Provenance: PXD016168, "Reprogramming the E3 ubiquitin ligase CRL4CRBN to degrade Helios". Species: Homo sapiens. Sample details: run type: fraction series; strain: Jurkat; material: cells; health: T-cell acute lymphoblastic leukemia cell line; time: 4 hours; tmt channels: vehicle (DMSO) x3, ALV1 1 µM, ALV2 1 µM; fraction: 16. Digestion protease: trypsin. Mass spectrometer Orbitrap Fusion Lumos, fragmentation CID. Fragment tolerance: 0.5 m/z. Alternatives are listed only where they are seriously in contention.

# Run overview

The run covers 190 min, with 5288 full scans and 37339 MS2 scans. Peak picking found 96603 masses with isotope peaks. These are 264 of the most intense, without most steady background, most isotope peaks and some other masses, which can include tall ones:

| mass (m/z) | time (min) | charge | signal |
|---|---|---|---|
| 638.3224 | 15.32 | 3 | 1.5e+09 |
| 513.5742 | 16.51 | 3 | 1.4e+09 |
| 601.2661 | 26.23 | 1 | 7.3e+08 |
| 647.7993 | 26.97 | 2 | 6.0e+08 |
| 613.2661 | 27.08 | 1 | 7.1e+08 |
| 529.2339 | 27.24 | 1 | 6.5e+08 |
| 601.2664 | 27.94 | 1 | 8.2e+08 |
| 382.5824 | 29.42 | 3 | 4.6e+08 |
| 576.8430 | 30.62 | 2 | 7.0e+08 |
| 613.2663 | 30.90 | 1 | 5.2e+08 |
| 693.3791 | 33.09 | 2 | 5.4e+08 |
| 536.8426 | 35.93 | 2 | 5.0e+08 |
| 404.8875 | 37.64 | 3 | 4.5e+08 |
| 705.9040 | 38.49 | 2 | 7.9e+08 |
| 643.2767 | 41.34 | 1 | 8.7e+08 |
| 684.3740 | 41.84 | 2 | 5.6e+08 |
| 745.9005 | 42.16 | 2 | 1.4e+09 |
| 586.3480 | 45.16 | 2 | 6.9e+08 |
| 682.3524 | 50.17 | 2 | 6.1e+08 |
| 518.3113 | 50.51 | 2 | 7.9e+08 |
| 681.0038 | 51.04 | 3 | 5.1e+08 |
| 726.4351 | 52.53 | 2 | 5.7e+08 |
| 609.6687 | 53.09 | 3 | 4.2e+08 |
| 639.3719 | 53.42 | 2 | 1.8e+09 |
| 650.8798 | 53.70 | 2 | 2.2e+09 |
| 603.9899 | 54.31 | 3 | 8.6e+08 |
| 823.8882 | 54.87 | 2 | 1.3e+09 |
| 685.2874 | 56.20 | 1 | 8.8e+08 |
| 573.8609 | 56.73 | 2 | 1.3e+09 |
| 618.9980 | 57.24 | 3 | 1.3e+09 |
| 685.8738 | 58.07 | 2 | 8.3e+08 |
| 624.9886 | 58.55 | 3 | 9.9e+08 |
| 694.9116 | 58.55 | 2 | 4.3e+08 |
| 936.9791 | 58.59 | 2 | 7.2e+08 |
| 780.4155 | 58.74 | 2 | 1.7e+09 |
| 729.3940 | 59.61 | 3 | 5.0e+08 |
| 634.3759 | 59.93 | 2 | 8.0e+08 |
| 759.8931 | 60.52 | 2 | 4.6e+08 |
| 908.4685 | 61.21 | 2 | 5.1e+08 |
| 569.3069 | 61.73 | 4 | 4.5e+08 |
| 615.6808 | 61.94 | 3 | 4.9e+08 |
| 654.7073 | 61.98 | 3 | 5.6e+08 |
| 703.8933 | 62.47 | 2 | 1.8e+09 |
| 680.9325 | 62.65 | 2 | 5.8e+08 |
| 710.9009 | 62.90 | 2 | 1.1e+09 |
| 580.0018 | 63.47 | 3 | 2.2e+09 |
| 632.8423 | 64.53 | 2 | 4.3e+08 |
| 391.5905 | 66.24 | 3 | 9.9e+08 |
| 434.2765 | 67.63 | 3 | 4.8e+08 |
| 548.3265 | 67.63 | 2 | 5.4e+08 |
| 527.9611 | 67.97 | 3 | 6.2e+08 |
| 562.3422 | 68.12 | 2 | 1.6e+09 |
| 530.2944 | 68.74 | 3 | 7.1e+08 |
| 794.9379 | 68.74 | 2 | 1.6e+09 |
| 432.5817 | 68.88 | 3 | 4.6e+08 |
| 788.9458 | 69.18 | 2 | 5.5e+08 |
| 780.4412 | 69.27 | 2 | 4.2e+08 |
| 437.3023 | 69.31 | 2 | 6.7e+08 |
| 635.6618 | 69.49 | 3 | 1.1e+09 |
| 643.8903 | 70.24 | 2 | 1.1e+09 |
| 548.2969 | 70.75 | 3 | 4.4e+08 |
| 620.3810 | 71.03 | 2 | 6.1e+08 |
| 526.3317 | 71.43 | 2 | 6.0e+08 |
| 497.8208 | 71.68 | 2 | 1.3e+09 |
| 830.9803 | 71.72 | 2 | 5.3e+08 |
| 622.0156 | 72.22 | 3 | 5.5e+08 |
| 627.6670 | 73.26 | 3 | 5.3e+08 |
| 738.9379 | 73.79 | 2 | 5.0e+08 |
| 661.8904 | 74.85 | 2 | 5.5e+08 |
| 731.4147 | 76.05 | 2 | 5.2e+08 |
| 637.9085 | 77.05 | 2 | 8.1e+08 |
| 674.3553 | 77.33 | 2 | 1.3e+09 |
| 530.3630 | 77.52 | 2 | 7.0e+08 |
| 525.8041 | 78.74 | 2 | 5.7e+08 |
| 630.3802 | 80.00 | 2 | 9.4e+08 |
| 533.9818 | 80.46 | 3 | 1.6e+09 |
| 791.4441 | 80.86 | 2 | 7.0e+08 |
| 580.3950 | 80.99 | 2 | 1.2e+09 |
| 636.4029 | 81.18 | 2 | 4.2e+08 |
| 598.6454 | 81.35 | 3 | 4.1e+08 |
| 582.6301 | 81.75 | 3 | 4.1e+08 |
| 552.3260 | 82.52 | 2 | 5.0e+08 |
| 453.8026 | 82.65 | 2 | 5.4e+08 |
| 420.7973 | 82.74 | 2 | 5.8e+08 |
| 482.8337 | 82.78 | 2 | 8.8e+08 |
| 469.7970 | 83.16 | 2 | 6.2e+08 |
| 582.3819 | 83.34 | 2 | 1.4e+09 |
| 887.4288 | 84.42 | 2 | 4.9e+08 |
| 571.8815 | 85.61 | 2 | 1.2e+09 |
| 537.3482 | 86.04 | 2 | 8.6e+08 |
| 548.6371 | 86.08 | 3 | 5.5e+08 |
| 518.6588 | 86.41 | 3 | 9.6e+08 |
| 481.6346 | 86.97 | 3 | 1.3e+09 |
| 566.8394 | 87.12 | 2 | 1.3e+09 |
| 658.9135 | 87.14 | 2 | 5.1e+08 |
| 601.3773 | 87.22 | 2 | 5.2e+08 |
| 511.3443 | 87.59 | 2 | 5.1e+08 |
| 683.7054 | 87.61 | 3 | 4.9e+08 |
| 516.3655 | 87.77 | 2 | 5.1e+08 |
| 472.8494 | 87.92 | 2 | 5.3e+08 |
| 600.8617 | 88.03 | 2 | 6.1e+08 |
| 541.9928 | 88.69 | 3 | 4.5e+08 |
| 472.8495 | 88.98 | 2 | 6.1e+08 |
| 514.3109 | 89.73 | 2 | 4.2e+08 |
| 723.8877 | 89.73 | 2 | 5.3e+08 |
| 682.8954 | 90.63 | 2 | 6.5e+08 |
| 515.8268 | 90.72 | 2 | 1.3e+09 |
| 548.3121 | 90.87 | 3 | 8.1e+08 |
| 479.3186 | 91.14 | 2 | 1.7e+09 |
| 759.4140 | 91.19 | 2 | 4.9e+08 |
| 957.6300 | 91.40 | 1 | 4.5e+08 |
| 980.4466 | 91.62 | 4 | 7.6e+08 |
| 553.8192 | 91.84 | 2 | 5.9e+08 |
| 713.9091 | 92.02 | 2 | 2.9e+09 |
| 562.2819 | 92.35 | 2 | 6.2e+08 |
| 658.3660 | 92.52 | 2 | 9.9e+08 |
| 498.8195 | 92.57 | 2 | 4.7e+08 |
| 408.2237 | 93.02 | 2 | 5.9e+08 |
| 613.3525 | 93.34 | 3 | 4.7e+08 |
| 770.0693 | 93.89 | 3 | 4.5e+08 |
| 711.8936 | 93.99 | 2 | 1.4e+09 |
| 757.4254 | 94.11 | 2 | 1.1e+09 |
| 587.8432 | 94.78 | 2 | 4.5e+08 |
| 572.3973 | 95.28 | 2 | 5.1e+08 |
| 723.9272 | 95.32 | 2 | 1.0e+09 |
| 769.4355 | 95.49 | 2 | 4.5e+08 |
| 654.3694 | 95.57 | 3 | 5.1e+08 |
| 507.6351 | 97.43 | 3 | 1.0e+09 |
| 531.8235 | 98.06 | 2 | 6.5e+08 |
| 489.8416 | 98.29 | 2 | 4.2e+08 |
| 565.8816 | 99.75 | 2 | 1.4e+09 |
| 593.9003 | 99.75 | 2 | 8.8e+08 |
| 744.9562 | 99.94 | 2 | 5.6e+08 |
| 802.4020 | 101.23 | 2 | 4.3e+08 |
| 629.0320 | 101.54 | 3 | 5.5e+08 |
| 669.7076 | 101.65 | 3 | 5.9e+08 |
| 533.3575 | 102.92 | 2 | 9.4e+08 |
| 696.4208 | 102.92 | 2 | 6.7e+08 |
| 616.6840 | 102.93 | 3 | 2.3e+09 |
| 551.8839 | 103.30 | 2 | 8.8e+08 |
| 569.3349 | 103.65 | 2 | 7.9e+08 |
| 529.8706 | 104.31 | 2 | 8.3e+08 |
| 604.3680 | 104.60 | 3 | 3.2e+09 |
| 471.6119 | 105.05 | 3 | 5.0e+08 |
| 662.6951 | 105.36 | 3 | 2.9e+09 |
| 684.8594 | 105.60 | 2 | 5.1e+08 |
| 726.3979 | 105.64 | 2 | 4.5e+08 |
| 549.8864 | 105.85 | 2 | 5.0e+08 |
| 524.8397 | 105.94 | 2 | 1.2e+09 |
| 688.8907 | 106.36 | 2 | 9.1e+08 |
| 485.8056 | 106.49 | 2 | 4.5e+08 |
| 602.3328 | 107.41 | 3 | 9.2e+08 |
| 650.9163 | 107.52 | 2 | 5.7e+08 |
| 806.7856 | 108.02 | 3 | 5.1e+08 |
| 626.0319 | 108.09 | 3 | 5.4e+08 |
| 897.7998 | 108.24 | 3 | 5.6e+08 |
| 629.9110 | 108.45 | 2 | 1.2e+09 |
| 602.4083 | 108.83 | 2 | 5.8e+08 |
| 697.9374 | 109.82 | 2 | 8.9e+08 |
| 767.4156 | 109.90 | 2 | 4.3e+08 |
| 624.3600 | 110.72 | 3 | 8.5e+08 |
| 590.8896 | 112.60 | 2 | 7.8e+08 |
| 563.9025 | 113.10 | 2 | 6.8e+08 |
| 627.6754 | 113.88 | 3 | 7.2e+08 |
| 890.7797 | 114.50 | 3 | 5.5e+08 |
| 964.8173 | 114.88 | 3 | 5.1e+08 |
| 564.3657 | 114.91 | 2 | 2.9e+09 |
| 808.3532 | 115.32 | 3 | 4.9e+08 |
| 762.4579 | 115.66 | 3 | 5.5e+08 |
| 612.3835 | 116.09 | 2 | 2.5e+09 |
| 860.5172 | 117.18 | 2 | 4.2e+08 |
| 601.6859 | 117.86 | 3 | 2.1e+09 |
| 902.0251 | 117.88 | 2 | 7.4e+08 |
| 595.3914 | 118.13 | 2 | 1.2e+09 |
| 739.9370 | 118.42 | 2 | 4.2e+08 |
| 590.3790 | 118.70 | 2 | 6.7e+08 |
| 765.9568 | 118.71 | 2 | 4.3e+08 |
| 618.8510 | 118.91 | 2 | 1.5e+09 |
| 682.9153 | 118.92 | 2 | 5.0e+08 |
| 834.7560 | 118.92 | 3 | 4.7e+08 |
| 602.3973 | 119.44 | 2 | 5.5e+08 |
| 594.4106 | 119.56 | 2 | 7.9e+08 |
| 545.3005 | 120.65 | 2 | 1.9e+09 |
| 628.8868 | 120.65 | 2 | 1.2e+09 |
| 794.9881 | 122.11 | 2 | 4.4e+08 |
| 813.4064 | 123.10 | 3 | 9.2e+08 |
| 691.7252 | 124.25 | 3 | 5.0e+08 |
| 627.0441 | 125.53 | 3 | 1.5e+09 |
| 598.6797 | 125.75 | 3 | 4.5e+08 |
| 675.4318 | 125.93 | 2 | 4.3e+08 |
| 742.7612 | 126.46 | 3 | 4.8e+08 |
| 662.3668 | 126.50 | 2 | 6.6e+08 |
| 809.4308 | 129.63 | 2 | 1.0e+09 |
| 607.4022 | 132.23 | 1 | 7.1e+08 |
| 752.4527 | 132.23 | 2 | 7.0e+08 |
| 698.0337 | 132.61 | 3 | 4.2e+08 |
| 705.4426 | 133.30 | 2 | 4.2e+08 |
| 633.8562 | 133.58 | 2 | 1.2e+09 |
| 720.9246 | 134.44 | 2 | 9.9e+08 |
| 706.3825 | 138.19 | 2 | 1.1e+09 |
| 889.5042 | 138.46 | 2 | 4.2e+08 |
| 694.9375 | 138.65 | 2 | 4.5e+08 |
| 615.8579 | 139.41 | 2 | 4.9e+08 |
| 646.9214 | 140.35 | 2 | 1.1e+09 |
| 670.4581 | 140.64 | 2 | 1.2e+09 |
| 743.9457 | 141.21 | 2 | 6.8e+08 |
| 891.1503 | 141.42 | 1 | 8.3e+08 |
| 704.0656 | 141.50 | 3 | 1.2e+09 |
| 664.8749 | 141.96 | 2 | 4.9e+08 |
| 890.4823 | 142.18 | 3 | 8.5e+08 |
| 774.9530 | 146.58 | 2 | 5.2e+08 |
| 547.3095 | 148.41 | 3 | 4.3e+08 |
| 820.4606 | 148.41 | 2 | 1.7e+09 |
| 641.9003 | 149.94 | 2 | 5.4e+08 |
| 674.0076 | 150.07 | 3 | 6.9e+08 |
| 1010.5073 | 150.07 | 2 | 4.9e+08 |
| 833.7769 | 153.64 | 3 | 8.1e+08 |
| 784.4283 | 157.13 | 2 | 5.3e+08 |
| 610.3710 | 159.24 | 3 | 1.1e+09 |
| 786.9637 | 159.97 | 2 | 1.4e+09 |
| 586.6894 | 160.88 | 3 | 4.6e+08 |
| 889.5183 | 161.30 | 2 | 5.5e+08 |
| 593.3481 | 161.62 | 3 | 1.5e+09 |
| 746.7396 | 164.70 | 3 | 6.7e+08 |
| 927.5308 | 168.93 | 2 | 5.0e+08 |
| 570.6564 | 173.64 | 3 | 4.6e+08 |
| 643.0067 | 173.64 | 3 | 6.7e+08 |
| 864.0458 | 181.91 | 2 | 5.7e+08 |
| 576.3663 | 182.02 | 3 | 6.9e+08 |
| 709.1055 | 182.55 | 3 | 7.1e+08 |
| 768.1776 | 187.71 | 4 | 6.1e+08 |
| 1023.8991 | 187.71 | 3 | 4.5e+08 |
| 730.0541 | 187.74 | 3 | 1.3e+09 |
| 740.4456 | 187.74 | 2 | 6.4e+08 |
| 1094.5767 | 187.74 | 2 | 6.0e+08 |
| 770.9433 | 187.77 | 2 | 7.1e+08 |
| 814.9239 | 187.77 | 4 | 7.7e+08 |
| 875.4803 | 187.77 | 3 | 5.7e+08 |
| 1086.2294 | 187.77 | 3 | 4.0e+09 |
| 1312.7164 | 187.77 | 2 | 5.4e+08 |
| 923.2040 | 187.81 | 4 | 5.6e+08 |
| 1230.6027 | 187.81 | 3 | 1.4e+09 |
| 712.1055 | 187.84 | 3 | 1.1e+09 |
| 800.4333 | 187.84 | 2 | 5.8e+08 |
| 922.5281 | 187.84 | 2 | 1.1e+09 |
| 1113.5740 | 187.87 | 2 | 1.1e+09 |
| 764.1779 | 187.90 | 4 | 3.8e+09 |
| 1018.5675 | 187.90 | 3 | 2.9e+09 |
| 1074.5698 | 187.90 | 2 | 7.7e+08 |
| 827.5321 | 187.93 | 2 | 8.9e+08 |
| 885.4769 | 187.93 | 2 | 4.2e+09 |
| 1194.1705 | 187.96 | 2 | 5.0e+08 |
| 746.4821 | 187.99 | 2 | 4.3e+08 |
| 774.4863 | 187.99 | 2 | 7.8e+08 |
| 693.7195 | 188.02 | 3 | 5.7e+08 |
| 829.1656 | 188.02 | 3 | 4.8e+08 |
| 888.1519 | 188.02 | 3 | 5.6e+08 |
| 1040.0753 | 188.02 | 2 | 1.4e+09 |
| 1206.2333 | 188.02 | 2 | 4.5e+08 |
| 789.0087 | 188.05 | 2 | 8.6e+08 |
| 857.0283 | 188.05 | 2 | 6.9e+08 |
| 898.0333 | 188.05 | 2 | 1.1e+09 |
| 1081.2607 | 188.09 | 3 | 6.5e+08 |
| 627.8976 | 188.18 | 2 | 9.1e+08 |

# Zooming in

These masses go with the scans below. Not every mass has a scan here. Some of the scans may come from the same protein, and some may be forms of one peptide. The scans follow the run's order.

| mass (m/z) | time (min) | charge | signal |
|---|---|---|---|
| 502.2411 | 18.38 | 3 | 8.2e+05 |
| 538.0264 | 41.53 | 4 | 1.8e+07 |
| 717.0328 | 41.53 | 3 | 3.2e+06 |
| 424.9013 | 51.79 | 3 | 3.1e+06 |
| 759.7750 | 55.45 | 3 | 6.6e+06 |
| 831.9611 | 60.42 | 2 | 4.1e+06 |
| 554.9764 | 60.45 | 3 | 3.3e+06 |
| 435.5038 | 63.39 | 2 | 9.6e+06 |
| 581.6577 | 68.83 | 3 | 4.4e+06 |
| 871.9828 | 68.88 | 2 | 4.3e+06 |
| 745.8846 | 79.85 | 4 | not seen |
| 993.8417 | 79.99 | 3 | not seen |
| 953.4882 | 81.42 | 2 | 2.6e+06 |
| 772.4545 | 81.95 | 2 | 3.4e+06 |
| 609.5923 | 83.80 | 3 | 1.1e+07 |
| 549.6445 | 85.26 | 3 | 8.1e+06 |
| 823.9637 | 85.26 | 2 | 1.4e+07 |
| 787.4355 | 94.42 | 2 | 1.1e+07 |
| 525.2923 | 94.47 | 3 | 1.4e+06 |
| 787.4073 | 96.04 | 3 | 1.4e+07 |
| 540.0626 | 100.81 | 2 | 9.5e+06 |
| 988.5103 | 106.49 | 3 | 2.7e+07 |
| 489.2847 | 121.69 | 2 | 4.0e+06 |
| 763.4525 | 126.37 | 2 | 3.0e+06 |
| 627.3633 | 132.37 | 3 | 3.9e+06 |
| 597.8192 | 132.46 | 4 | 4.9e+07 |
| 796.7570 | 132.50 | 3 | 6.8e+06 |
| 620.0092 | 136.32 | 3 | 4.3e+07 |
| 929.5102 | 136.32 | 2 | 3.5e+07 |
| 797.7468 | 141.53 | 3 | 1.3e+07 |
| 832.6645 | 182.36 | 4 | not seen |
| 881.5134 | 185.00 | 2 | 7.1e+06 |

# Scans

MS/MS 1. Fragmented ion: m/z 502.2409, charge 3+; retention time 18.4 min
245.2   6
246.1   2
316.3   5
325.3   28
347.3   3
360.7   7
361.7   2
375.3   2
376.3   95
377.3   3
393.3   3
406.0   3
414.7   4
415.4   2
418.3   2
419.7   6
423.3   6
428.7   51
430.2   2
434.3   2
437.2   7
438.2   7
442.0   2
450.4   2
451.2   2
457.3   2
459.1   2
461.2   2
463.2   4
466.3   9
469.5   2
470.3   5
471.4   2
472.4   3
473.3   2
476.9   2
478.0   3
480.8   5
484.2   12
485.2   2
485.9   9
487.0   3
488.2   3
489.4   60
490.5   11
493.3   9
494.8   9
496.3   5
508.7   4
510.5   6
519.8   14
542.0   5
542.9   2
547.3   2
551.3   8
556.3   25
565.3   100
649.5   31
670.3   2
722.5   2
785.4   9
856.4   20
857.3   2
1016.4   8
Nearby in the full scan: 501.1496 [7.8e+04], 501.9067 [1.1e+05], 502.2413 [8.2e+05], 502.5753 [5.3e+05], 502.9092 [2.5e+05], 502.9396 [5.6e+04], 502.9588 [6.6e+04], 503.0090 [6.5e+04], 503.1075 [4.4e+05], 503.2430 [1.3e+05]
First choice: HEGVSC[Carbamidomethyl]DAC[Carbamidomethyl]LK[TMT6plex]
ID confidence: very high, 99%
Source protein: E3 ubiquitin-protein ligase KCMF1 (KCMF1, Q9P0J7)
Peak identities:
y3++ 325.3
y1+ 376.3
y1+ isotope 377.3
b7++ 393.3
b4+ 423.3
b8++ 428.7
y2-NH3+ 472.4
y2+ 489.4
y2+ isotope 490.5
b9++ 508.7
y7++ 542.0
b10-H2O++ 556.3
b10++ 565.3
y3+ 649.5
b6+ 670.3
b7+ 785.4
b8+ 856.4
b8+ isotope 857.3
b9+ 1016.4

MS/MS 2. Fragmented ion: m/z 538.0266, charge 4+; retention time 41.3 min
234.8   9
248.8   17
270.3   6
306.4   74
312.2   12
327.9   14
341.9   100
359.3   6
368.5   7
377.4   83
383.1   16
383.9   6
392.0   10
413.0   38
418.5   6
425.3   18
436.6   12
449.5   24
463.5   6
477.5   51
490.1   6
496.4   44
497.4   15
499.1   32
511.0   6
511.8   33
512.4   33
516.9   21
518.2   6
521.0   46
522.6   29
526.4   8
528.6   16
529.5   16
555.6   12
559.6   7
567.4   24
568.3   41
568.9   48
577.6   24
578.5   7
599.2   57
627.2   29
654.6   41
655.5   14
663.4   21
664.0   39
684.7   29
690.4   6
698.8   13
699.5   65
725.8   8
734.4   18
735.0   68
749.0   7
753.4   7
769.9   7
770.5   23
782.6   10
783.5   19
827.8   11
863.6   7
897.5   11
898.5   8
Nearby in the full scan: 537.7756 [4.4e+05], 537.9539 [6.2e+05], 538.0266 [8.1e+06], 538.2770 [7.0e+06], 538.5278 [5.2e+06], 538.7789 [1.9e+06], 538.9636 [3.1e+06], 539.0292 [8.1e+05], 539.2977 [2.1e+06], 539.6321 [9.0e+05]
First choice: [TMT6plex]-EHDAAAESLVDQSAALHR
ID confidence: very high, 99%
Source protein: Suppressor of IKBKE 1 (SIKE1, Q9BRV8)
Peak identities:
b2++ or y4++ 248.8
b3++ 306.4
y2+ 312.2
y6++ 327.9
b4++ 341.9
b1+ 359.3
b5++ 377.4
y7++ 392.0
b6++ 413.0
y3+ 425.3
y8++ 449.5
b7++ 477.5
y4+ or b2+ 496.4
y9++ 499.1
b8++ 521.0
y10++ 555.6
y5+ 567.4
b9++ 577.6
y11++ 599.2
b10++ 627.2
y6+ 654.6
y6+ isotope 655.5
y12++ 663.4
b11++ 684.7
y13++ 698.8
y14++ 734.4
b5+ 753.4
y15++ 769.9
y7+ 782.6
y16++ or b14++ 827.8
y8+ 897.5
y8+ isotope 898.5

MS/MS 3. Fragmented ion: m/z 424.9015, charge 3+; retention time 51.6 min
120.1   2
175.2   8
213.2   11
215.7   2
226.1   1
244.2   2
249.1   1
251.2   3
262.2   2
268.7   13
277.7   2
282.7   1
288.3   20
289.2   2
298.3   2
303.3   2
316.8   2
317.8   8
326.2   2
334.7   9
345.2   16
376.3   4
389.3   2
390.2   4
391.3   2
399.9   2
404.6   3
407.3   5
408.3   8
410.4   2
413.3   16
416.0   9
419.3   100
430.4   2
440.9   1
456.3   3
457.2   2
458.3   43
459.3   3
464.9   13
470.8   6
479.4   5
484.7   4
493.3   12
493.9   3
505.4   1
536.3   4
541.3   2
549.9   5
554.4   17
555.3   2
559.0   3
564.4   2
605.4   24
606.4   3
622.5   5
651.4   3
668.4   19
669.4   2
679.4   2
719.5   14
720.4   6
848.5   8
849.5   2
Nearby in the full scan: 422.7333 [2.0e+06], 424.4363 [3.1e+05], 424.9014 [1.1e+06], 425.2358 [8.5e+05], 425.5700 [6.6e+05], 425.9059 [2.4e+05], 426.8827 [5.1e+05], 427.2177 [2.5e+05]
First choice: [TMT6plex]-DIFNEHLR
ID confidence: very high, 99%
Source protein: Histone-lysine N-methyltransferase 2D (KMT2D, O14686)
Peak identities:
immonium F 120.1
y1+ 175.2
y3++ 213.2
y4-H2O++ 268.7
y4++ 277.7
y2+ 288.3
y5++ 334.7
b1+ 345.2
y3-H2O+ 407.3
b5-H2O++ 416.0
precursor-H2O+++ 419.3
a2+ 430.4
b2+ 458.3
b2+ isotope 459.3
y7++ 464.9
b6++ 493.3
b7++ 549.9
y4+ 554.4
y4+ isotope 555.3
b3+ 605.4
b3+ isotope 606.4
y5-NH3+ 651.4
y5+ 668.4
y5+ isotope 669.4
b4+ 719.5
b4+ isotope 720.4
b5+ 848.5
b5+ isotope 849.5

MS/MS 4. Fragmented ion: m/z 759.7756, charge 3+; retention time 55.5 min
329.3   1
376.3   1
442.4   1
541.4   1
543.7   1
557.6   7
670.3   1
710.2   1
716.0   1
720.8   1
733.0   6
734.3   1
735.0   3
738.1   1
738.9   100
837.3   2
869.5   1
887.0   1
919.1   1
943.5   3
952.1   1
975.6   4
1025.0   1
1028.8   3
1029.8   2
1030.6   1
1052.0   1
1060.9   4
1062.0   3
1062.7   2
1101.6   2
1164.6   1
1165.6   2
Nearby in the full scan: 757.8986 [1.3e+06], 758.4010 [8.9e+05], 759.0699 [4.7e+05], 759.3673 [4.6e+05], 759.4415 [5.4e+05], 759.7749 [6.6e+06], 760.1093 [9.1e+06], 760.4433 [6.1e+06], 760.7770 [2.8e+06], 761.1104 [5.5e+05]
First choice: [TMT6plex]-VLVNTK[TMT6plex]PQEM[Oxidation]GTEK[TMT6plex]
ID confidence: high, 90%
Source protein: tRNA dimethylallyltransferase (TRIT1, Q9H3H1)
Peak identities:
b6++ 557.6

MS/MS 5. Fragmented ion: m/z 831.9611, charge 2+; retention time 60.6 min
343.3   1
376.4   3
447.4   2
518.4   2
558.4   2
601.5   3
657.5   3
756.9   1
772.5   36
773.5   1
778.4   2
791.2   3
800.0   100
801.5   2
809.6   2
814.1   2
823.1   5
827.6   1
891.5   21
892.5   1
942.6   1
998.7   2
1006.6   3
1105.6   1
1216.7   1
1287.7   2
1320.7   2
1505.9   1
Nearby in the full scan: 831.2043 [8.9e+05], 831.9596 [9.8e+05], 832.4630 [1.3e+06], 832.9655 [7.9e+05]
First choice: [TMT6plex]-LSQVDPEM[Oxidation]AAK[TMT6plex]
ID confidence: very high, 99%
Source protein: tRNA dimethylallyltransferase (TRIT1, Q9H3H1)
Peak identities:
b1+ 343.3
y1+ 376.4
y2+ 447.4
y3+ 518.4
b3+ 558.4
b4+ 657.5
b5+ 772.5
b5+ isotope 773.5
precursor-H2O++ 823.1
y6+ 891.5
y6+ isotope 892.5
y7+ 1006.6
b10+ 1287.7

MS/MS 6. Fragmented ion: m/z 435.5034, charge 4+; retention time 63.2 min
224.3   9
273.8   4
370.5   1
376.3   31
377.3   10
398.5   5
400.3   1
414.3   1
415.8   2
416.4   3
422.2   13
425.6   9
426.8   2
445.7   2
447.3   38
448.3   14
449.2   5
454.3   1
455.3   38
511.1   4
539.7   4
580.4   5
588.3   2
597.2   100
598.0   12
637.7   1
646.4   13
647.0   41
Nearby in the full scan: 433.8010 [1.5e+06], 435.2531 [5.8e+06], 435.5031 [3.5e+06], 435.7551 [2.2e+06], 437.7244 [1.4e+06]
First choice: no reliable match

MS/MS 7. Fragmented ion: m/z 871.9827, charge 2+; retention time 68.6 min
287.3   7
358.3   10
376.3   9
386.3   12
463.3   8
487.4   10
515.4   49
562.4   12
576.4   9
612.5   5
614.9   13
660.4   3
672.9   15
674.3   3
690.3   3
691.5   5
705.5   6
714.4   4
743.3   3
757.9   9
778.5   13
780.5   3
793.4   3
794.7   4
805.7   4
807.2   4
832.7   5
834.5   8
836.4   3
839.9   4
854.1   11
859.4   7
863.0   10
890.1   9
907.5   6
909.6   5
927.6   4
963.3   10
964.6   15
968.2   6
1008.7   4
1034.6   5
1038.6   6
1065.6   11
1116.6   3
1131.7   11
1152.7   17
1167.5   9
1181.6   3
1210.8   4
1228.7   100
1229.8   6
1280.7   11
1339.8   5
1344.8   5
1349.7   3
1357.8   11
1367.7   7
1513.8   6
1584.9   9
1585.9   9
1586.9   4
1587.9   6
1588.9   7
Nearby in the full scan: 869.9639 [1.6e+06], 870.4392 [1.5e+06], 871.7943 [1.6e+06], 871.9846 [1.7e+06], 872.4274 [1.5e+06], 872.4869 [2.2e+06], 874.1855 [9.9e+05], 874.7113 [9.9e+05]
First choice: [TMT6plex]-GVEPPAEEELSK[TMT6plex]
ID confidence: very high, 99%
Source protein: Gamma-parvin (PARVG, Q9HBI0)
Peak identities:
b1+ 287.3
a2+ or y1-H2O+ 358.3
y1+ 376.3
b2+ 386.3
y2+ 463.3
a3+ 487.4
b3+ 515.4
y3+ 576.4
b4+ 612.5
y9++ 614.9
b5-H2O+ 691.5
y4+ 705.5
b6+ 780.5
y5+ 834.5
precursor-H2O++ 863.0
b7+ 909.6
y7+ 1034.6
b8+ 1038.6
y8+ 1131.7
b9+ 1167.5
y9-H2O+ 1210.8
y9+ 1228.7
y9+ isotope 1229.8
b10+ 1280.7
b11-H2O+ 1349.7
y10+ 1357.8
b11+ 1367.7

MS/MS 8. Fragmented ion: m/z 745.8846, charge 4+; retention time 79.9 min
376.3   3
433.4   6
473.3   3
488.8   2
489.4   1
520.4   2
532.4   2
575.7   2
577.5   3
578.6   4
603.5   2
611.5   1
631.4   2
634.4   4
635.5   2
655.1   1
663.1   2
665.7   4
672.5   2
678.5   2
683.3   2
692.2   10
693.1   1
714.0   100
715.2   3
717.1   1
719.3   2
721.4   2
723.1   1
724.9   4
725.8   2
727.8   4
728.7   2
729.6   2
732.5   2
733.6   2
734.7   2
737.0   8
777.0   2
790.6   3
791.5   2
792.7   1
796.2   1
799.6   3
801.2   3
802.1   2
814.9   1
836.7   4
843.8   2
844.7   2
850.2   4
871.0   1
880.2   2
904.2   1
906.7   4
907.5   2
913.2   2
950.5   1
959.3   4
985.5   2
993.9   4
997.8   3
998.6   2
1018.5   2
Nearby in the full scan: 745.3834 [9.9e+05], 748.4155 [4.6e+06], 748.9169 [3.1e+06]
First choice: [TMT6plex]-QEIQEGQINIAM[Oxidation]ASASSPASSGGSGK[TMT6plex] via the M+1 peak
ID confidence: high, 90%
Source protein: BRCA1-associated protein (BRAP, Q7Z569)
Peak identities:
y1+ 376.3
y2+ 433.4
y4+ 577.5
y5+ 634.4
y5+ isotope 635.5
b10++ 692.2
y16++ 799.6
b13++ 836.7
b16++ 959.3

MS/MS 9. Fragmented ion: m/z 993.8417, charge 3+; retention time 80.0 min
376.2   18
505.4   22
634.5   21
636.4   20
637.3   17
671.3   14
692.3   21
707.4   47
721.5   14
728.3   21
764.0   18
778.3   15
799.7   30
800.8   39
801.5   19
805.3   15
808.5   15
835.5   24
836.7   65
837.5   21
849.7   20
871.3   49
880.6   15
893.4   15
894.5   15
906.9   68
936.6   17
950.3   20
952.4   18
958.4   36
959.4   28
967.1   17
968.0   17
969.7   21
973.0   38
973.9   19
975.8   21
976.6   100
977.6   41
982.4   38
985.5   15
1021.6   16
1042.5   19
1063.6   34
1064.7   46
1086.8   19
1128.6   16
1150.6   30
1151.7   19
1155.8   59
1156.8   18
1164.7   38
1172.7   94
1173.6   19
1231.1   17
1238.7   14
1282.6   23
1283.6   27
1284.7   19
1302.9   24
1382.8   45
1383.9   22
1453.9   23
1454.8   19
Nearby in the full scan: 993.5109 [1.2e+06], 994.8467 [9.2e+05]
First choice: [TMT6plex]-QEIQEGQINIAM[Oxidation]ASASSPASSGGSGK[TMT6plex]
ID confidence: high, 90%
Source protein: BRCA1-associated protein (BRAP, Q7Z569)
Peak identities:
y1+ 376.2
y5+ 634.5
y6+ 721.5
b4+ 728.3
y15++ 764.0
y16++ 799.7
y7+ 808.5
b13++ 836.7
y19++ 969.7
y9+ 976.6
y9+ isotope 977.6
y10+ 1063.6
b19++ 1086.8
y11+ 1150.6
y11+ isotope 1151.7
b8+ 1155.8
b8+ isotope 1156.8
b21-H2O++ 1164.7
b25++ or y25-H2O++ 1302.9
b10+ 1382.8
b10+ isotope 1383.9
b11+ 1453.9
b11+ isotope 1454.8

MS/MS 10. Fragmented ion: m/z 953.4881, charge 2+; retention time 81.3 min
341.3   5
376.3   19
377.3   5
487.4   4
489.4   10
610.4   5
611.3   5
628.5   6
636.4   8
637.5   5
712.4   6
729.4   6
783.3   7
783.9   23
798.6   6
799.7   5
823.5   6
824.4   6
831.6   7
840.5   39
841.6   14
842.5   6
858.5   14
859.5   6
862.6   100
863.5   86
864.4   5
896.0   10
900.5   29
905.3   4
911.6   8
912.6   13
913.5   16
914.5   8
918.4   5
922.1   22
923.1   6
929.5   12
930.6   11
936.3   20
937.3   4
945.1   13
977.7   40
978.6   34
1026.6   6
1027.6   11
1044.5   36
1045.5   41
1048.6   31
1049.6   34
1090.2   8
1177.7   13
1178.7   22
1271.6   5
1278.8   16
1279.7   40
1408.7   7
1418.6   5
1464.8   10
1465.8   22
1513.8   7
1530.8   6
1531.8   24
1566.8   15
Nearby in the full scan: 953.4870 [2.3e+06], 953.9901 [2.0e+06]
First choice: NLLTGETEADPEM[Oxidation]IK[TMT6plex]
ID confidence: very high, 99%
Source protein: Putative lipid scramblase CLPTM1 (CLPTM1, O96005)
Peak identities:
b3+ 341.3
y1+ 376.3
y1+ isotope 377.3
y2+ 489.4
b6-H2O+ 610.4
b6+ 628.5
y3+ 636.4
b7-NH3+ 712.4
b7+ 729.4
b8+ 858.5
b8+ isotope 859.5
y5+ 862.6
b9-H2O+ 911.6
b9-NH3+ 912.6
b9+ 929.5
y6+ 977.7
b10-H2O+ 1026.6
b10-NH3+ 1027.6
b10+ 1044.5
y7+ 1048.6
y8+ 1177.7
y9+ 1278.8
y11+ 1464.8
b14-NH3+ 1513.8
b14+ 1530.8

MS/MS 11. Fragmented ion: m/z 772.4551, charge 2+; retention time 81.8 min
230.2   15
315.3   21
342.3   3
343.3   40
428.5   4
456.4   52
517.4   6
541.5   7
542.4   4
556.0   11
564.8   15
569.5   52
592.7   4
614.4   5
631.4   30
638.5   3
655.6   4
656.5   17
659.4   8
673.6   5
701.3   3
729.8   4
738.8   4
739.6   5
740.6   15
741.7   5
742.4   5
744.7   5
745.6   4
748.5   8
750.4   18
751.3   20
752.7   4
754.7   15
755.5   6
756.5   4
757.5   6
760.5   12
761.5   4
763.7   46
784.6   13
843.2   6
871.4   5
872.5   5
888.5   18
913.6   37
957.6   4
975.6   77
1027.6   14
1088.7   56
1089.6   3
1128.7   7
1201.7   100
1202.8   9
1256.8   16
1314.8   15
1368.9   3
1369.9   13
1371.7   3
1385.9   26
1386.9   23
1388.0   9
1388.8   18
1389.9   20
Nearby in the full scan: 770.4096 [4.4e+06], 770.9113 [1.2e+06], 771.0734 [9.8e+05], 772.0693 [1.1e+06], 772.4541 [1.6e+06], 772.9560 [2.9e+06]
First choice: [TMT6plex]-ILLSQENTQIR
ID confidence: very high, 99%
Source protein: Suppressor of IKBKE 1 (SIKE1, Q9BRV8)
Peak identities:
a1+ 315.3
b1+ 343.3
a2+ 428.5
b2+ 456.4
y4+ 517.4
a3+ 541.5
b3+ 569.5
y5-NH3+ 614.4
y5+ 631.4
b4-H2O+ 638.5
b4+ 656.5
y6-H2O+ 742.4
y6+ 760.5
y6+ isotope 761.5
precursor-H2O++ 763.7
b5+ 784.6
y7-NH3+ 871.4
y7+ 888.5
b6+ 913.6
y8-H2O+ 957.6
y8+ 975.6
b7+ 1027.6
y9+ 1088.7
y9+ isotope 1089.6
b8+ 1128.7
y10+ 1201.7
y10+ isotope 1202.8
b9+ 1256.8
b10+ 1369.9

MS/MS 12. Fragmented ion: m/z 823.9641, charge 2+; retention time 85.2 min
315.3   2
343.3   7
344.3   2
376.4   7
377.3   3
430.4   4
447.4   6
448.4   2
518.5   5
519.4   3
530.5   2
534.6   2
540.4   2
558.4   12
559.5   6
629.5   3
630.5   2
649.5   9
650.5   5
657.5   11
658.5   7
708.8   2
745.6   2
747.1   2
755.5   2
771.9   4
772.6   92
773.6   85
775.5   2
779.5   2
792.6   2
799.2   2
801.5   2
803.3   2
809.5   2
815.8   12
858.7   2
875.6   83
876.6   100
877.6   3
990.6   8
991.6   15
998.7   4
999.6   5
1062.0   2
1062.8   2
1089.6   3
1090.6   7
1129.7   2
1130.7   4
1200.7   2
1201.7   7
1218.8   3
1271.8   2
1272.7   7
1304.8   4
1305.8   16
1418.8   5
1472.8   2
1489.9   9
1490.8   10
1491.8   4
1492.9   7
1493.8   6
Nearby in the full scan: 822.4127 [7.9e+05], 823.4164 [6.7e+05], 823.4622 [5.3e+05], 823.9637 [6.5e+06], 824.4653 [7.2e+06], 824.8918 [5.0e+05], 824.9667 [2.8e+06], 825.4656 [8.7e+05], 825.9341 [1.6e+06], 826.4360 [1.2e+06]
Relative to scan 5, the neutral mass is about 15.99 Da lighter. Recurring here: that scan's b1+, b3+, b4+, b5+, y1+, y2+ and y3+. Moved by the same mass: that scan's b10+ to 1271.8, y6+ to 875.6, y7+ to 990.6.
First choice: [TMT6plex]-LSQVDPEMAAK[TMT6plex]
ID confidence: very high, 99%
Source protein: tRNA dimethylallyltransferase (TRIT1, Q9H3H1)
Peak identities:
a1+ 315.3
b1+ 343.3
y1+ 376.4
y1+ isotope 377.3
y2+ 447.4
y2+ isotope 448.4
y3+ 518.5
a3+ 530.5
b3-H2O+ 540.4
b3+ 558.4
a4+ 629.5
y4+ 649.5
b4+ 657.5
b5-NH3+ 755.5
b5+ 772.6
precursor-NH3++ 815.8
y6+ 875.6
y7+ 990.6
b7+ 998.7
y8+ 1089.6
b8+ 1129.7
b10+ 1271.8
y10+ 1304.8

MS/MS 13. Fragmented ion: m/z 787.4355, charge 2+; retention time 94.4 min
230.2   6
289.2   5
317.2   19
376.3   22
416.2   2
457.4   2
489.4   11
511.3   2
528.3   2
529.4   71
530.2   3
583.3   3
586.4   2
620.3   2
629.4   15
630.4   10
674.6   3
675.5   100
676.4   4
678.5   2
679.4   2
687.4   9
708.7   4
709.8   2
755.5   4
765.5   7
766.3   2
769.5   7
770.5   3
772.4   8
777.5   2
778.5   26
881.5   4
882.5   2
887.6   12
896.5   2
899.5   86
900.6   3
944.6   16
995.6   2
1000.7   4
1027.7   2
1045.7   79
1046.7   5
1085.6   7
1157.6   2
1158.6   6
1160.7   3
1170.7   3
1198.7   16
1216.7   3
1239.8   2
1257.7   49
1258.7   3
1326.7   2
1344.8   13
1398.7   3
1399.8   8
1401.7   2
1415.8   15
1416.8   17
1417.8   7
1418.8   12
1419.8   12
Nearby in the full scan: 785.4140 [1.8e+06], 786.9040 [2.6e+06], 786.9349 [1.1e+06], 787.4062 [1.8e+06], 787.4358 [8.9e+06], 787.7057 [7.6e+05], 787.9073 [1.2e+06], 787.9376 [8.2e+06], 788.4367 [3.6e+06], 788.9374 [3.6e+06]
First choice: [TMT6plex]-SPDTGPDWLK[TMT6plex]
ID confidence: very high, 99%
Source protein: Histone-lysine N-methyltransferase 2D (KMT2D, O14686)
Peak identities:
a1+ 289.2
b1+ 317.2
y1+ 376.3
y2+ 489.4
b3-H2O+ 511.3
b3+ 529.4
y9++ 629.4
b4+ 630.4
y3+ 675.5
y3+ isotope 676.4
b5+ 687.4
y4-H2O+ 772.4
precursor-H2O++ 778.5
b7-H2O+ 881.5
y5+ 887.6
b7+ 899.5
b7+ isotope 900.6
y6+ 944.6
y7-H2O+ 1027.7
y7+ 1045.7
y7+ isotope 1046.7
b8+ 1085.6
y8+ 1160.7
a9+ 1170.7
b9+ 1198.7
y9-H2O+ 1239.8
y9+ 1257.7
y9+ isotope 1258.7

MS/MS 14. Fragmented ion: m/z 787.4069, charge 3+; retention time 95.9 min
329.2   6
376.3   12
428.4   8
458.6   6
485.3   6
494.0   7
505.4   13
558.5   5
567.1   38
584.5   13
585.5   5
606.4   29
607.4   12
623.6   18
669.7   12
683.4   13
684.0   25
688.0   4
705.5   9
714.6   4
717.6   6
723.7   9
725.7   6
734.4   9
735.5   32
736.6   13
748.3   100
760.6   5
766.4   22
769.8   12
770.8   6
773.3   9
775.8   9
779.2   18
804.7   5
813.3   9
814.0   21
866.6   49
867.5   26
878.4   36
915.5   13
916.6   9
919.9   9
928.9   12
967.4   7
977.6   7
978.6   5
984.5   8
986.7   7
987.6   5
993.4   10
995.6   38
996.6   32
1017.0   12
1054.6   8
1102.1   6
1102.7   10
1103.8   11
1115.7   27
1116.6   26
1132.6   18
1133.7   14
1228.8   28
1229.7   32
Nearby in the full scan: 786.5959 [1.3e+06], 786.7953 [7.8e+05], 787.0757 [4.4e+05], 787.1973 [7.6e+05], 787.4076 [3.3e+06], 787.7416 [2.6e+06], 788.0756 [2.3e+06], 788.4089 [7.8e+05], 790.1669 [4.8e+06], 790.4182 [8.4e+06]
First choice: [TMT6plex]-VVGVSDEAELHEMETEK[TMT6plex]
ID confidence: very high, 99%
Source protein: Histone-lysine N-methyltransferase 2D (KMT2D, O14686)
Peak identities:
b1+ 329.2
y1+ 376.3
b2+ 428.4
b8++ 494.0
y2+ 505.4
y7++ 567.1
b4+ 584.5
b4+ isotope 585.5
y3+ 606.4
y3+ isotope 607.4
y8++ 623.6
b11++ 683.4
y9++ 688.0
y10-H2O++ 714.6
y10++ 723.7
y4+ 735.5
y4+ isotope 736.6
b12++ 748.3
b13-H2O++ 804.7
b13++ 813.3
y5+ 866.6
y5+ isotope 867.5
b14++ 878.4
b7+ 915.5
b7+ isotope 916.6
y6-H2O+ 977.6
b8+ 986.7
b8+ isotope 987.6
b16++ 993.4
y6+ 995.6
b9+ 1115.7
y7+ 1132.6
y7+ isotope 1133.7
b10+ 1228.8

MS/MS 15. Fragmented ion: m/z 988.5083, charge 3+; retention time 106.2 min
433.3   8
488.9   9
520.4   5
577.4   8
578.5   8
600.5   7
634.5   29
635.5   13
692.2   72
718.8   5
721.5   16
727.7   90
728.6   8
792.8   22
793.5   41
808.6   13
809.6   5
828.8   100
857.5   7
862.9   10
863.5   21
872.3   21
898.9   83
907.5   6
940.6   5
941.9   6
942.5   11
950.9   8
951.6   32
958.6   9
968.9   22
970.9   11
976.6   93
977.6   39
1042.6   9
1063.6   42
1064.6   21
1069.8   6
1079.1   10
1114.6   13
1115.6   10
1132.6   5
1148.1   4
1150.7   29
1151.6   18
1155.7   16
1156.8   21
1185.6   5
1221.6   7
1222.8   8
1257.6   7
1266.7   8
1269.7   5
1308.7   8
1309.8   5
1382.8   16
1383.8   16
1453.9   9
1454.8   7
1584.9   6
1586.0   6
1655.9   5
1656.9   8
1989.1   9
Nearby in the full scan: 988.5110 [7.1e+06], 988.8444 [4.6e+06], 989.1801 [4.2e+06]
Compared with scan 9, the neutral mass is about 16.00 Da lighter. The peaks in common include scan 9's b10+, b11+, y5+, y6+, y7+, y9+, y10+ and y11+. Shifted by that mass, divided by the ion's charge: that scan's b13++ to 828.8.
First choice: [TMT6plex]-QEIQEGQINIAMASASSPASSGGSGK[TMT6plex]
ID confidence: very high, 99%
Source protein: BRCA1-associated protein (BRAP, Q7Z569)
Peak identities:
y2+ 433.3
y9++ 488.9
y3+ 520.4
y4+ 577.4
b8++ 578.5
b3+ 600.5
y5+ 634.5
y5+ isotope 635.5
b10++ 692.2
y6+ 721.5
b11++ 727.7
y7+ 808.6
y7+ isotope 809.6
b13++ 828.8
b5+ 857.5
b14++ 872.3
b15-H2O++ 898.9
b15++ 907.5
b16++ 950.9
y9-H2O+ 958.6
y9+ 976.6
y9+ isotope 977.6
b7+ 1042.6
y10+ 1063.6
y10+ isotope 1064.6
b19-H2O++ 1069.8
y11-H2O+ 1132.6
y11+ 1150.7
y11+ isotope 1151.6
b8+ 1155.7
b21-H2O++ 1156.8
y12+ 1221.6
b23++ 1222.8
b9+ 1269.7
y13+ 1308.7
y13+ isotope 1309.8
b10+ 1382.8
b10+ isotope 1383.8
b11+ 1453.9
b11+ isotope 1454.8
b12+ 1584.9
b12+ isotope 1586.0
b13+ 1655.9

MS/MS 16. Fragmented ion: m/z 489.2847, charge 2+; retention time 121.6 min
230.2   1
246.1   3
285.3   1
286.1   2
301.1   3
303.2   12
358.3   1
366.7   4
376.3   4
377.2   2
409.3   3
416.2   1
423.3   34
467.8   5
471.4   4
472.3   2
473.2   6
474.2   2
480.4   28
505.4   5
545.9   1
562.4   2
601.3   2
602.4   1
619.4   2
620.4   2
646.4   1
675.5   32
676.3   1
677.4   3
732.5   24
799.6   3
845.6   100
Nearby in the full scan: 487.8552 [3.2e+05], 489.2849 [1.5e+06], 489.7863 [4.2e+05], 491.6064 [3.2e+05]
First choice: [TMT6plex]-FQGLGLN
ID confidence: very high, 99%
Source protein: Adenylate cyclase type 7 (ADCY7, P51828)
Peak identities:
y2+ 246.1
y3+ 303.2
y5+ 473.2
y5+ isotope 474.2
precursor-H2O++ 480.4
b2+ 505.4
b4+ 675.5
b4+ isotope 676.3
b5+ 732.5
b6+ 845.6

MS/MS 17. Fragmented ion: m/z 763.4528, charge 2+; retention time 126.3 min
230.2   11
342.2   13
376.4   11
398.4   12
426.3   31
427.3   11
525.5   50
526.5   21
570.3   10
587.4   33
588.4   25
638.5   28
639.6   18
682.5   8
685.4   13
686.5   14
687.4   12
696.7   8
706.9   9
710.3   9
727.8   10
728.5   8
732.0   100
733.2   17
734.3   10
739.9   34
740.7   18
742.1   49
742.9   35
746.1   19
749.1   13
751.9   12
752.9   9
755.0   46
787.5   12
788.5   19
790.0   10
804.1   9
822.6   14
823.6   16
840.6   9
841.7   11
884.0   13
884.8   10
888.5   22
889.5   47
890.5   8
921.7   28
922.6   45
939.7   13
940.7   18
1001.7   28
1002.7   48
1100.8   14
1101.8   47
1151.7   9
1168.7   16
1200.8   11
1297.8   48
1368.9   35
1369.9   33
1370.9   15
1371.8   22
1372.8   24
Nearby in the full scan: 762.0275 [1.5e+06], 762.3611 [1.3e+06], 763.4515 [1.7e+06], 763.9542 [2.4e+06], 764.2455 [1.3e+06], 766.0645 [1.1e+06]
First choice: no peptide assigned

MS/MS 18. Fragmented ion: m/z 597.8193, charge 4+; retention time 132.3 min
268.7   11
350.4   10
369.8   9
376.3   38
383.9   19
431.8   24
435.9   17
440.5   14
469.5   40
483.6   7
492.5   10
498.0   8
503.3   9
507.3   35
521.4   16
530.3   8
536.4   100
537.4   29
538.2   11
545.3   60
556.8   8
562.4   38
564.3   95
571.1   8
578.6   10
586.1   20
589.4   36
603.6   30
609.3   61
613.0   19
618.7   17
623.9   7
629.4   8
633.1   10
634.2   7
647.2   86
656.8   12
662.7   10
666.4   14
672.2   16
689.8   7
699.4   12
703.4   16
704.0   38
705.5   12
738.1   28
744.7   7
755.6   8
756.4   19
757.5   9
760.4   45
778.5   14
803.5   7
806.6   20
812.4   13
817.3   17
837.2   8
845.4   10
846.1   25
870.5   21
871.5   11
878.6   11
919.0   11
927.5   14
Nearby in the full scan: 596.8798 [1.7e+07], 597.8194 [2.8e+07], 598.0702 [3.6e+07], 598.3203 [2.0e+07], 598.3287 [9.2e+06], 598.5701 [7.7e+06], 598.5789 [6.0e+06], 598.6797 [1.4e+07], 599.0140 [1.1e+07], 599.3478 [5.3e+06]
First choice: [TMT6plex]-DGQVHLFEHILNGYC[Carbamidomethyl]K[TMT6plex]
ID confidence: very high, 99%
Source protein: WD repeat-containing protein 43 (WDR43, Q15061)
Peak identities:
y2++ 268.7
y3++ 350.4
y1+ 376.3
b5++ 383.9
y5++ 435.9
b6++ 440.5
b10+++ 469.5
y6++ 492.5
b11+++ 507.3
b3+ 530.3
y2+ 536.4
y2+ isotope 537.4
b12+++ 545.3
b13+++ 564.3
b8++ 578.6
b4+ 629.4
b9++ 647.2
y3+ 699.4
b10++ 703.4
y10++ 755.6
y4+ 756.4
y4+ isotope 757.5
b11++ 760.4
b12++ 817.3
b13++ 845.4
y5+ 870.5
y5+ isotope 871.5

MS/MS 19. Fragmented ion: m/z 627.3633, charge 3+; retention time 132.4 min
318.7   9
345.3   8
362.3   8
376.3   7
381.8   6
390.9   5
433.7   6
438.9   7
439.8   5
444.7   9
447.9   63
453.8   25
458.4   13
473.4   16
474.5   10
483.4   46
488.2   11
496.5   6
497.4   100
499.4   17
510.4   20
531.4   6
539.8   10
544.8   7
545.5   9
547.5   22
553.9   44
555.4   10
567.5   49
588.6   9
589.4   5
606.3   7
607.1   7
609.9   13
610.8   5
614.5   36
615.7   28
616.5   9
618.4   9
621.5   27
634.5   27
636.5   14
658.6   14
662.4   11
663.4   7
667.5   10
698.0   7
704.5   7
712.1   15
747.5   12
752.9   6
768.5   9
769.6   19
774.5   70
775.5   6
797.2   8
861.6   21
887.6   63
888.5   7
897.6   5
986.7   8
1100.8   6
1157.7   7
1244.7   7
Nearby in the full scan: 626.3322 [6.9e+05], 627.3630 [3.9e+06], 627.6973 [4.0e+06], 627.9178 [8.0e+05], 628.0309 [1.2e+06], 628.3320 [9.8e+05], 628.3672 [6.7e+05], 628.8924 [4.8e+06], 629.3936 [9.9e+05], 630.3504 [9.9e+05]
First choice: [TMT6plex]-VGIHSGNVLC[Carbamidomethyl]GVIGLR
ID confidence: very high, 99%
Source protein: Adenylate cyclase type 7 (ADCY7, P51828)
Peak identities:
b4++ 318.7
y3+ 345.3
b5++ 362.3
b6++ 390.9
y8++ 444.7
b7++ 447.9
y4+ 458.4
b8++ 497.4
b3+ 499.4
b9++ 553.9
y6+ 614.5
b4-H2O+ 618.4
precursor-H2O+++ 621.5
b4+ 636.5
b11++ 662.4
b12++ 712.1
b13++ 768.5
y7+ 774.5
y7+ isotope 775.5
b14++ 797.2
y8+ 887.6
y8+ isotope 888.5
y9+ 986.7
y10+ 1100.8
y11+ 1157.7
y12+ 1244.7

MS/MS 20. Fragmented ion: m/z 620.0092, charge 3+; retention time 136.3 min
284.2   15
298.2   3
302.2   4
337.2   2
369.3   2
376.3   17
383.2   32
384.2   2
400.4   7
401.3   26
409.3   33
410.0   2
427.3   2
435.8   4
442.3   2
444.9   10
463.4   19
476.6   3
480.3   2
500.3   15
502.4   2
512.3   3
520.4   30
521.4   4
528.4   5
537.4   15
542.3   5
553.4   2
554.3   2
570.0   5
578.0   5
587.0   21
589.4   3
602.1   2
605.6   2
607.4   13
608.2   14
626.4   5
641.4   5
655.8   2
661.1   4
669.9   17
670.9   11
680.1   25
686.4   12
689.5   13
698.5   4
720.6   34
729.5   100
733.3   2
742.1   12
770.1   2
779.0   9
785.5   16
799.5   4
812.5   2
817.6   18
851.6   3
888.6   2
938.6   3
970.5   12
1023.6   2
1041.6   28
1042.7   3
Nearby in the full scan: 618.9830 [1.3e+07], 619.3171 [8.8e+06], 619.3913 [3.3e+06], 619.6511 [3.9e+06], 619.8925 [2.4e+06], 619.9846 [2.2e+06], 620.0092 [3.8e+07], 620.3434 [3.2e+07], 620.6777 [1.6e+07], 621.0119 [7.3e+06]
First choice: [Acetyl]-SATVVDAVNAAPLSGSK[TMT6plex]
ID confidence: very high, 99%
Source protein: Pre-mRNA-splicing factor SLU7 (SLU7, O95391)
Peak identities:
b3-H2O+ 284.2
b3+ 302.2
y1+ 376.3
b4-H2O+ 383.2
b4-H2O+ isotope 384.2
b4+ 401.3
y6++ 409.3
y7++ 444.9
y2+ 463.4
b5+ 500.3
b11-H2O++ 512.3
y3+ 520.4
y9-H2O++ 528.4
y9++ 537.4
b12++ 570.0
y10++ 587.0
y4-H2O+ 589.4
y4+ 607.4
b13++ 626.4
b14++ 669.9
y12++ 680.1
b7+ 686.4
b15-H2O++ 689.5
b15++ 698.5
y5+ 720.6
y13++ 729.5
b16++ 742.1
y14++ 779.0
b8+ 785.5
y6-H2O+ 799.5
y6+ 817.6
y7+ 888.6
b10+ 970.5
b11-H2O+ 1023.6
b11+ 1041.6
b11+ isotope 1042.7

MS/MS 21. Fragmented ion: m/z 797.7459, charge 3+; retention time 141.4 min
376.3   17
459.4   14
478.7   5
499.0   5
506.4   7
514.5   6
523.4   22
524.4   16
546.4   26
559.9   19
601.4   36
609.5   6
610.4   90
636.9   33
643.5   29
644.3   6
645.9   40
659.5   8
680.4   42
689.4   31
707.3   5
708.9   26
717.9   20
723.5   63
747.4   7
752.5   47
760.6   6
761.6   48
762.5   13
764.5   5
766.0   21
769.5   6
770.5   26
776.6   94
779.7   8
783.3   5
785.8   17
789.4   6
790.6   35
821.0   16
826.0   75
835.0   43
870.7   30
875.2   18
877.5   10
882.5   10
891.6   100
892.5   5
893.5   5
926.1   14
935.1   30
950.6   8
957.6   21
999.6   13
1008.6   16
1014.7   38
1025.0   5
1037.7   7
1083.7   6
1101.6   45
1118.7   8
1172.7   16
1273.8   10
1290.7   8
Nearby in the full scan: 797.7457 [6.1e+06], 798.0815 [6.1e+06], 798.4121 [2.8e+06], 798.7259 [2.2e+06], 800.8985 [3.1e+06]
First choice: [TMT6plex]-LYHFPC[Carbamidomethyl]ATASGSFLSM[Oxidation]K[TMT6plex]
ID confidence: very high, 99%
Source protein: Histone-lysine N-methyltransferase 2D (KMT2D, O14686)
Peak identities:
y1+ 376.3
y2+ 523.4
b7++ 559.9
b8-H2O++ 601.4
y3+ or b8++ 610.4
b9-H2O++ or y10++ 636.9
b3+ 643.5
b9++ 645.9
b10-H2O++ 680.4
b10++ 689.4
b11-H2O++ 708.9
b11++ 717.9
y4+ 723.5
b12-H2O++ or y12++ 752.5
b12++ 761.6
b4+ 790.6
b13-H2O++ 826.0
b13++ 835.0
y5+ 870.7
y14++ 875.2
b14-H2O++ 882.5
b14++ 891.6
b15-H2O++ 926.1
b15++ 935.1
y6+ 957.6
b16-H2O++ 999.6
b16++ 1008.6
y7+ 1014.7
y16++ 1025.0
y8-H2O+ 1083.7
y8+ 1101.6
b7+ 1118.7
y9+ 1172.7
y10+ 1273.8
b9+ 1290.7

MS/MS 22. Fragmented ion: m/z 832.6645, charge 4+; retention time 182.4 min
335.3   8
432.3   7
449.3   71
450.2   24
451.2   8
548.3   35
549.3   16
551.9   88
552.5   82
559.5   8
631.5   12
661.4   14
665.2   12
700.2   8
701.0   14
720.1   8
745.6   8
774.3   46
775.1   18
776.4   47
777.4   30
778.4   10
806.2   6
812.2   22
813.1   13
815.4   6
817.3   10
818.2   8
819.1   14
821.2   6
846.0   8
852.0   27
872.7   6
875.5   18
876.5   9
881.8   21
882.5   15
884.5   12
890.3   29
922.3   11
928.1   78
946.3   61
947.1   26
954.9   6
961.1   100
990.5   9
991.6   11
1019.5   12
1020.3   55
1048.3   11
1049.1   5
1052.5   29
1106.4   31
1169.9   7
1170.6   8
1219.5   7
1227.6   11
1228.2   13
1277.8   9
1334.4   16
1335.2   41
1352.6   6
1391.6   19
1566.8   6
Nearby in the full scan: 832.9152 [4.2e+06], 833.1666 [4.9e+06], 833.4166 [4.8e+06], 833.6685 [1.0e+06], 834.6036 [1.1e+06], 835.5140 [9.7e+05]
First choice: [TMT6plex]-SELWK[TMT6plex]PEAFSQEFGDQDVDLVNC[Carbamidomethyl]R
ID confidence: very high, 99%
Source protein: Lysine-specific demethylase 3B (KDM3B, Q7LBC6)
Peak identities:
y2+ 335.3
y3-NH3+ 432.3
y3+ 449.3
y3+ isotope 450.2
y4+ 548.3
y4+ isotope 549.3
b5++ 551.9
b3+ 559.5
y5+ 661.4
b7++ 665.2
b4+ 745.6
b9++ 774.3
y6+ 776.4
y6+ isotope 777.4
y7+ 875.5
y7+ isotope 876.5
b11++ 881.8
y15-H2O++ 882.5
b12++ 946.3
y8+ 990.5
y17-H2O++ 991.6
b13++ 1019.5
b14++ 1048.3
b16++ 1169.9
b17++ 1227.6
b19++ 1334.4
y13+ 1566.8

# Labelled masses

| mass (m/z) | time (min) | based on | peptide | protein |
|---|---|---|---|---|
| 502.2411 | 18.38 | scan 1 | HEGVSC[Carbamidomethyl]DAC[Carbamidomethyl]LK[TMT6plex] | KCMF1 |
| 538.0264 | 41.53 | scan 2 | [TMT6plex]-EHDAAAESLVDQSAALHR | SIKE1 |
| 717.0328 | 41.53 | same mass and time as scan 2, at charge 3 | [TMT6plex]-EHDAAAESLVDQSAALHR | SIKE1 |
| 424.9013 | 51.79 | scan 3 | [TMT6plex]-DIFNEHLR | KMT2D |
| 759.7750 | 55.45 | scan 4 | [TMT6plex]-VLVNTK[TMT6plex]PQEM[Oxidation]GTEK[TMT6plex] | TRIT1 |
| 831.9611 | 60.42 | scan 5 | [TMT6plex]-LSQVDPEM[Oxidation]AAK[TMT6plex] | TRIT1 |
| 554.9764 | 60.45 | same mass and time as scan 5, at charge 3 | [TMT6plex]-LSQVDPEM[Oxidation]AAK[TMT6plex] | TRIT1 |
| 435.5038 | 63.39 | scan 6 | unknown | - |
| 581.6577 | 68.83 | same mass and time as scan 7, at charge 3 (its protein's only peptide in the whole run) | [TMT6plex]-GVEPPAEEELSK[TMT6plex] | PARVG (rests on one peptide) |
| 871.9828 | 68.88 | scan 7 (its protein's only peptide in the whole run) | [TMT6plex]-GVEPPAEEELSK[TMT6plex] | PARVG (rests on one peptide) |
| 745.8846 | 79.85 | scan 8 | [TMT6plex]-QEIQEGQINIAM[Oxidation]ASASSPASSGGSGK[TMT6plex] via the M+1 peak | BRAP |
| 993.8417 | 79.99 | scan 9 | [TMT6plex]-QEIQEGQINIAM[Oxidation]ASASSPASSGGSGK[TMT6plex] | BRAP |
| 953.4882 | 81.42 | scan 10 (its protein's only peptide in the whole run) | NLLTGETEADPEM[Oxidation]IK[TMT6plex] | CLPTM1 (rests on one peptide) |
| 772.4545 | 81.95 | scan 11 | [TMT6plex]-ILLSQENTQIR | SIKE1 |
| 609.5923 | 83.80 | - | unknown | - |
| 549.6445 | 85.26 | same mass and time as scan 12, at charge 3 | [TMT6plex]-LSQVDPEMAAK[TMT6plex] | TRIT1 |
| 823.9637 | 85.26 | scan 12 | [TMT6plex]-LSQVDPEMAAK[TMT6plex] | TRIT1 |
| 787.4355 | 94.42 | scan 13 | [TMT6plex]-SPDTGPDWLK[TMT6plex] | KMT2D |
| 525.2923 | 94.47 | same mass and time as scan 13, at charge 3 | [TMT6plex]-SPDTGPDWLK[TMT6plex] | KMT2D |
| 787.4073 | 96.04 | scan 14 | [TMT6plex]-VVGVSDEAELHEMETEK[TMT6plex] | KMT2D |
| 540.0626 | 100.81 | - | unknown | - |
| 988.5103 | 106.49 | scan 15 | [TMT6plex]-QEIQEGQINIAMASASSPASSGGSGK[TMT6plex] | BRAP |
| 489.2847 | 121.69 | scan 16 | [TMT6plex]-FQGLGLN | ADCY7 |
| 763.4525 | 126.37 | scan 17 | unknown | - |
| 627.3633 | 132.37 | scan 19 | [TMT6plex]-VGIHSGNVLC[Carbamidomethyl]GVIGLR | ADCY7 |
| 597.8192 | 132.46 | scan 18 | [TMT6plex]-DGQVHLFEHILNGYC[Carbamidomethyl]K[TMT6plex] | WDR43 |
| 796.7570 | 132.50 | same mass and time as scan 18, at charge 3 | [TMT6plex]-DGQVHLFEHILNGYC[Carbamidomethyl]K[TMT6plex] | WDR43 |
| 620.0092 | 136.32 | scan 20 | [Acetyl]-SATVVDAVNAAPLSGSK[TMT6plex] | SLU7 |
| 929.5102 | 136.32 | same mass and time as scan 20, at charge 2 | [Acetyl]-SATVVDAVNAAPLSGSK[TMT6plex] | SLU7 |
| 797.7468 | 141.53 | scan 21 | [TMT6plex]-LYHFPC[Carbamidomethyl]ATASGSFLSM[Oxidation]K[TMT6plex] | KMT2D |
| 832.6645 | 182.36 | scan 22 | [TMT6plex]-SELWK[TMT6plex]PEAFSQEFGDQDVDLVNC[Carbamidomethyl]R | KDM3B |
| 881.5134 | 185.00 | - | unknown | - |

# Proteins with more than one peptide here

- Scans 2 and 11: 2 peptides of Suppressor of IKBKE 1 (SIKE1, Q9BRV8). These scans cover residues 21-38 and 71-81 of its 207 residues.
- Scans 3, 13, 14 and 21: 4 peptides of Histone-lysine N-methyltransferase 2D (KMT2D, O14686). These scans cover residues 192-208, 1061-1077, 3064-3071 and 4849-4858 of its 5537 residues.
- Scans 4, 5 and 12: 2 peptides of tRNA dimethylallyltransferase (TRIT1, Q9H3H1). These scans cover residues 133-146 and 166-176 of its 467 residues.
- Scans 16 and 19: 2 peptides of Adenylate cyclase type 7 (ADCY7, P51828). These scans cover residues 373-388 and 1074-1080 of its 1080 residues.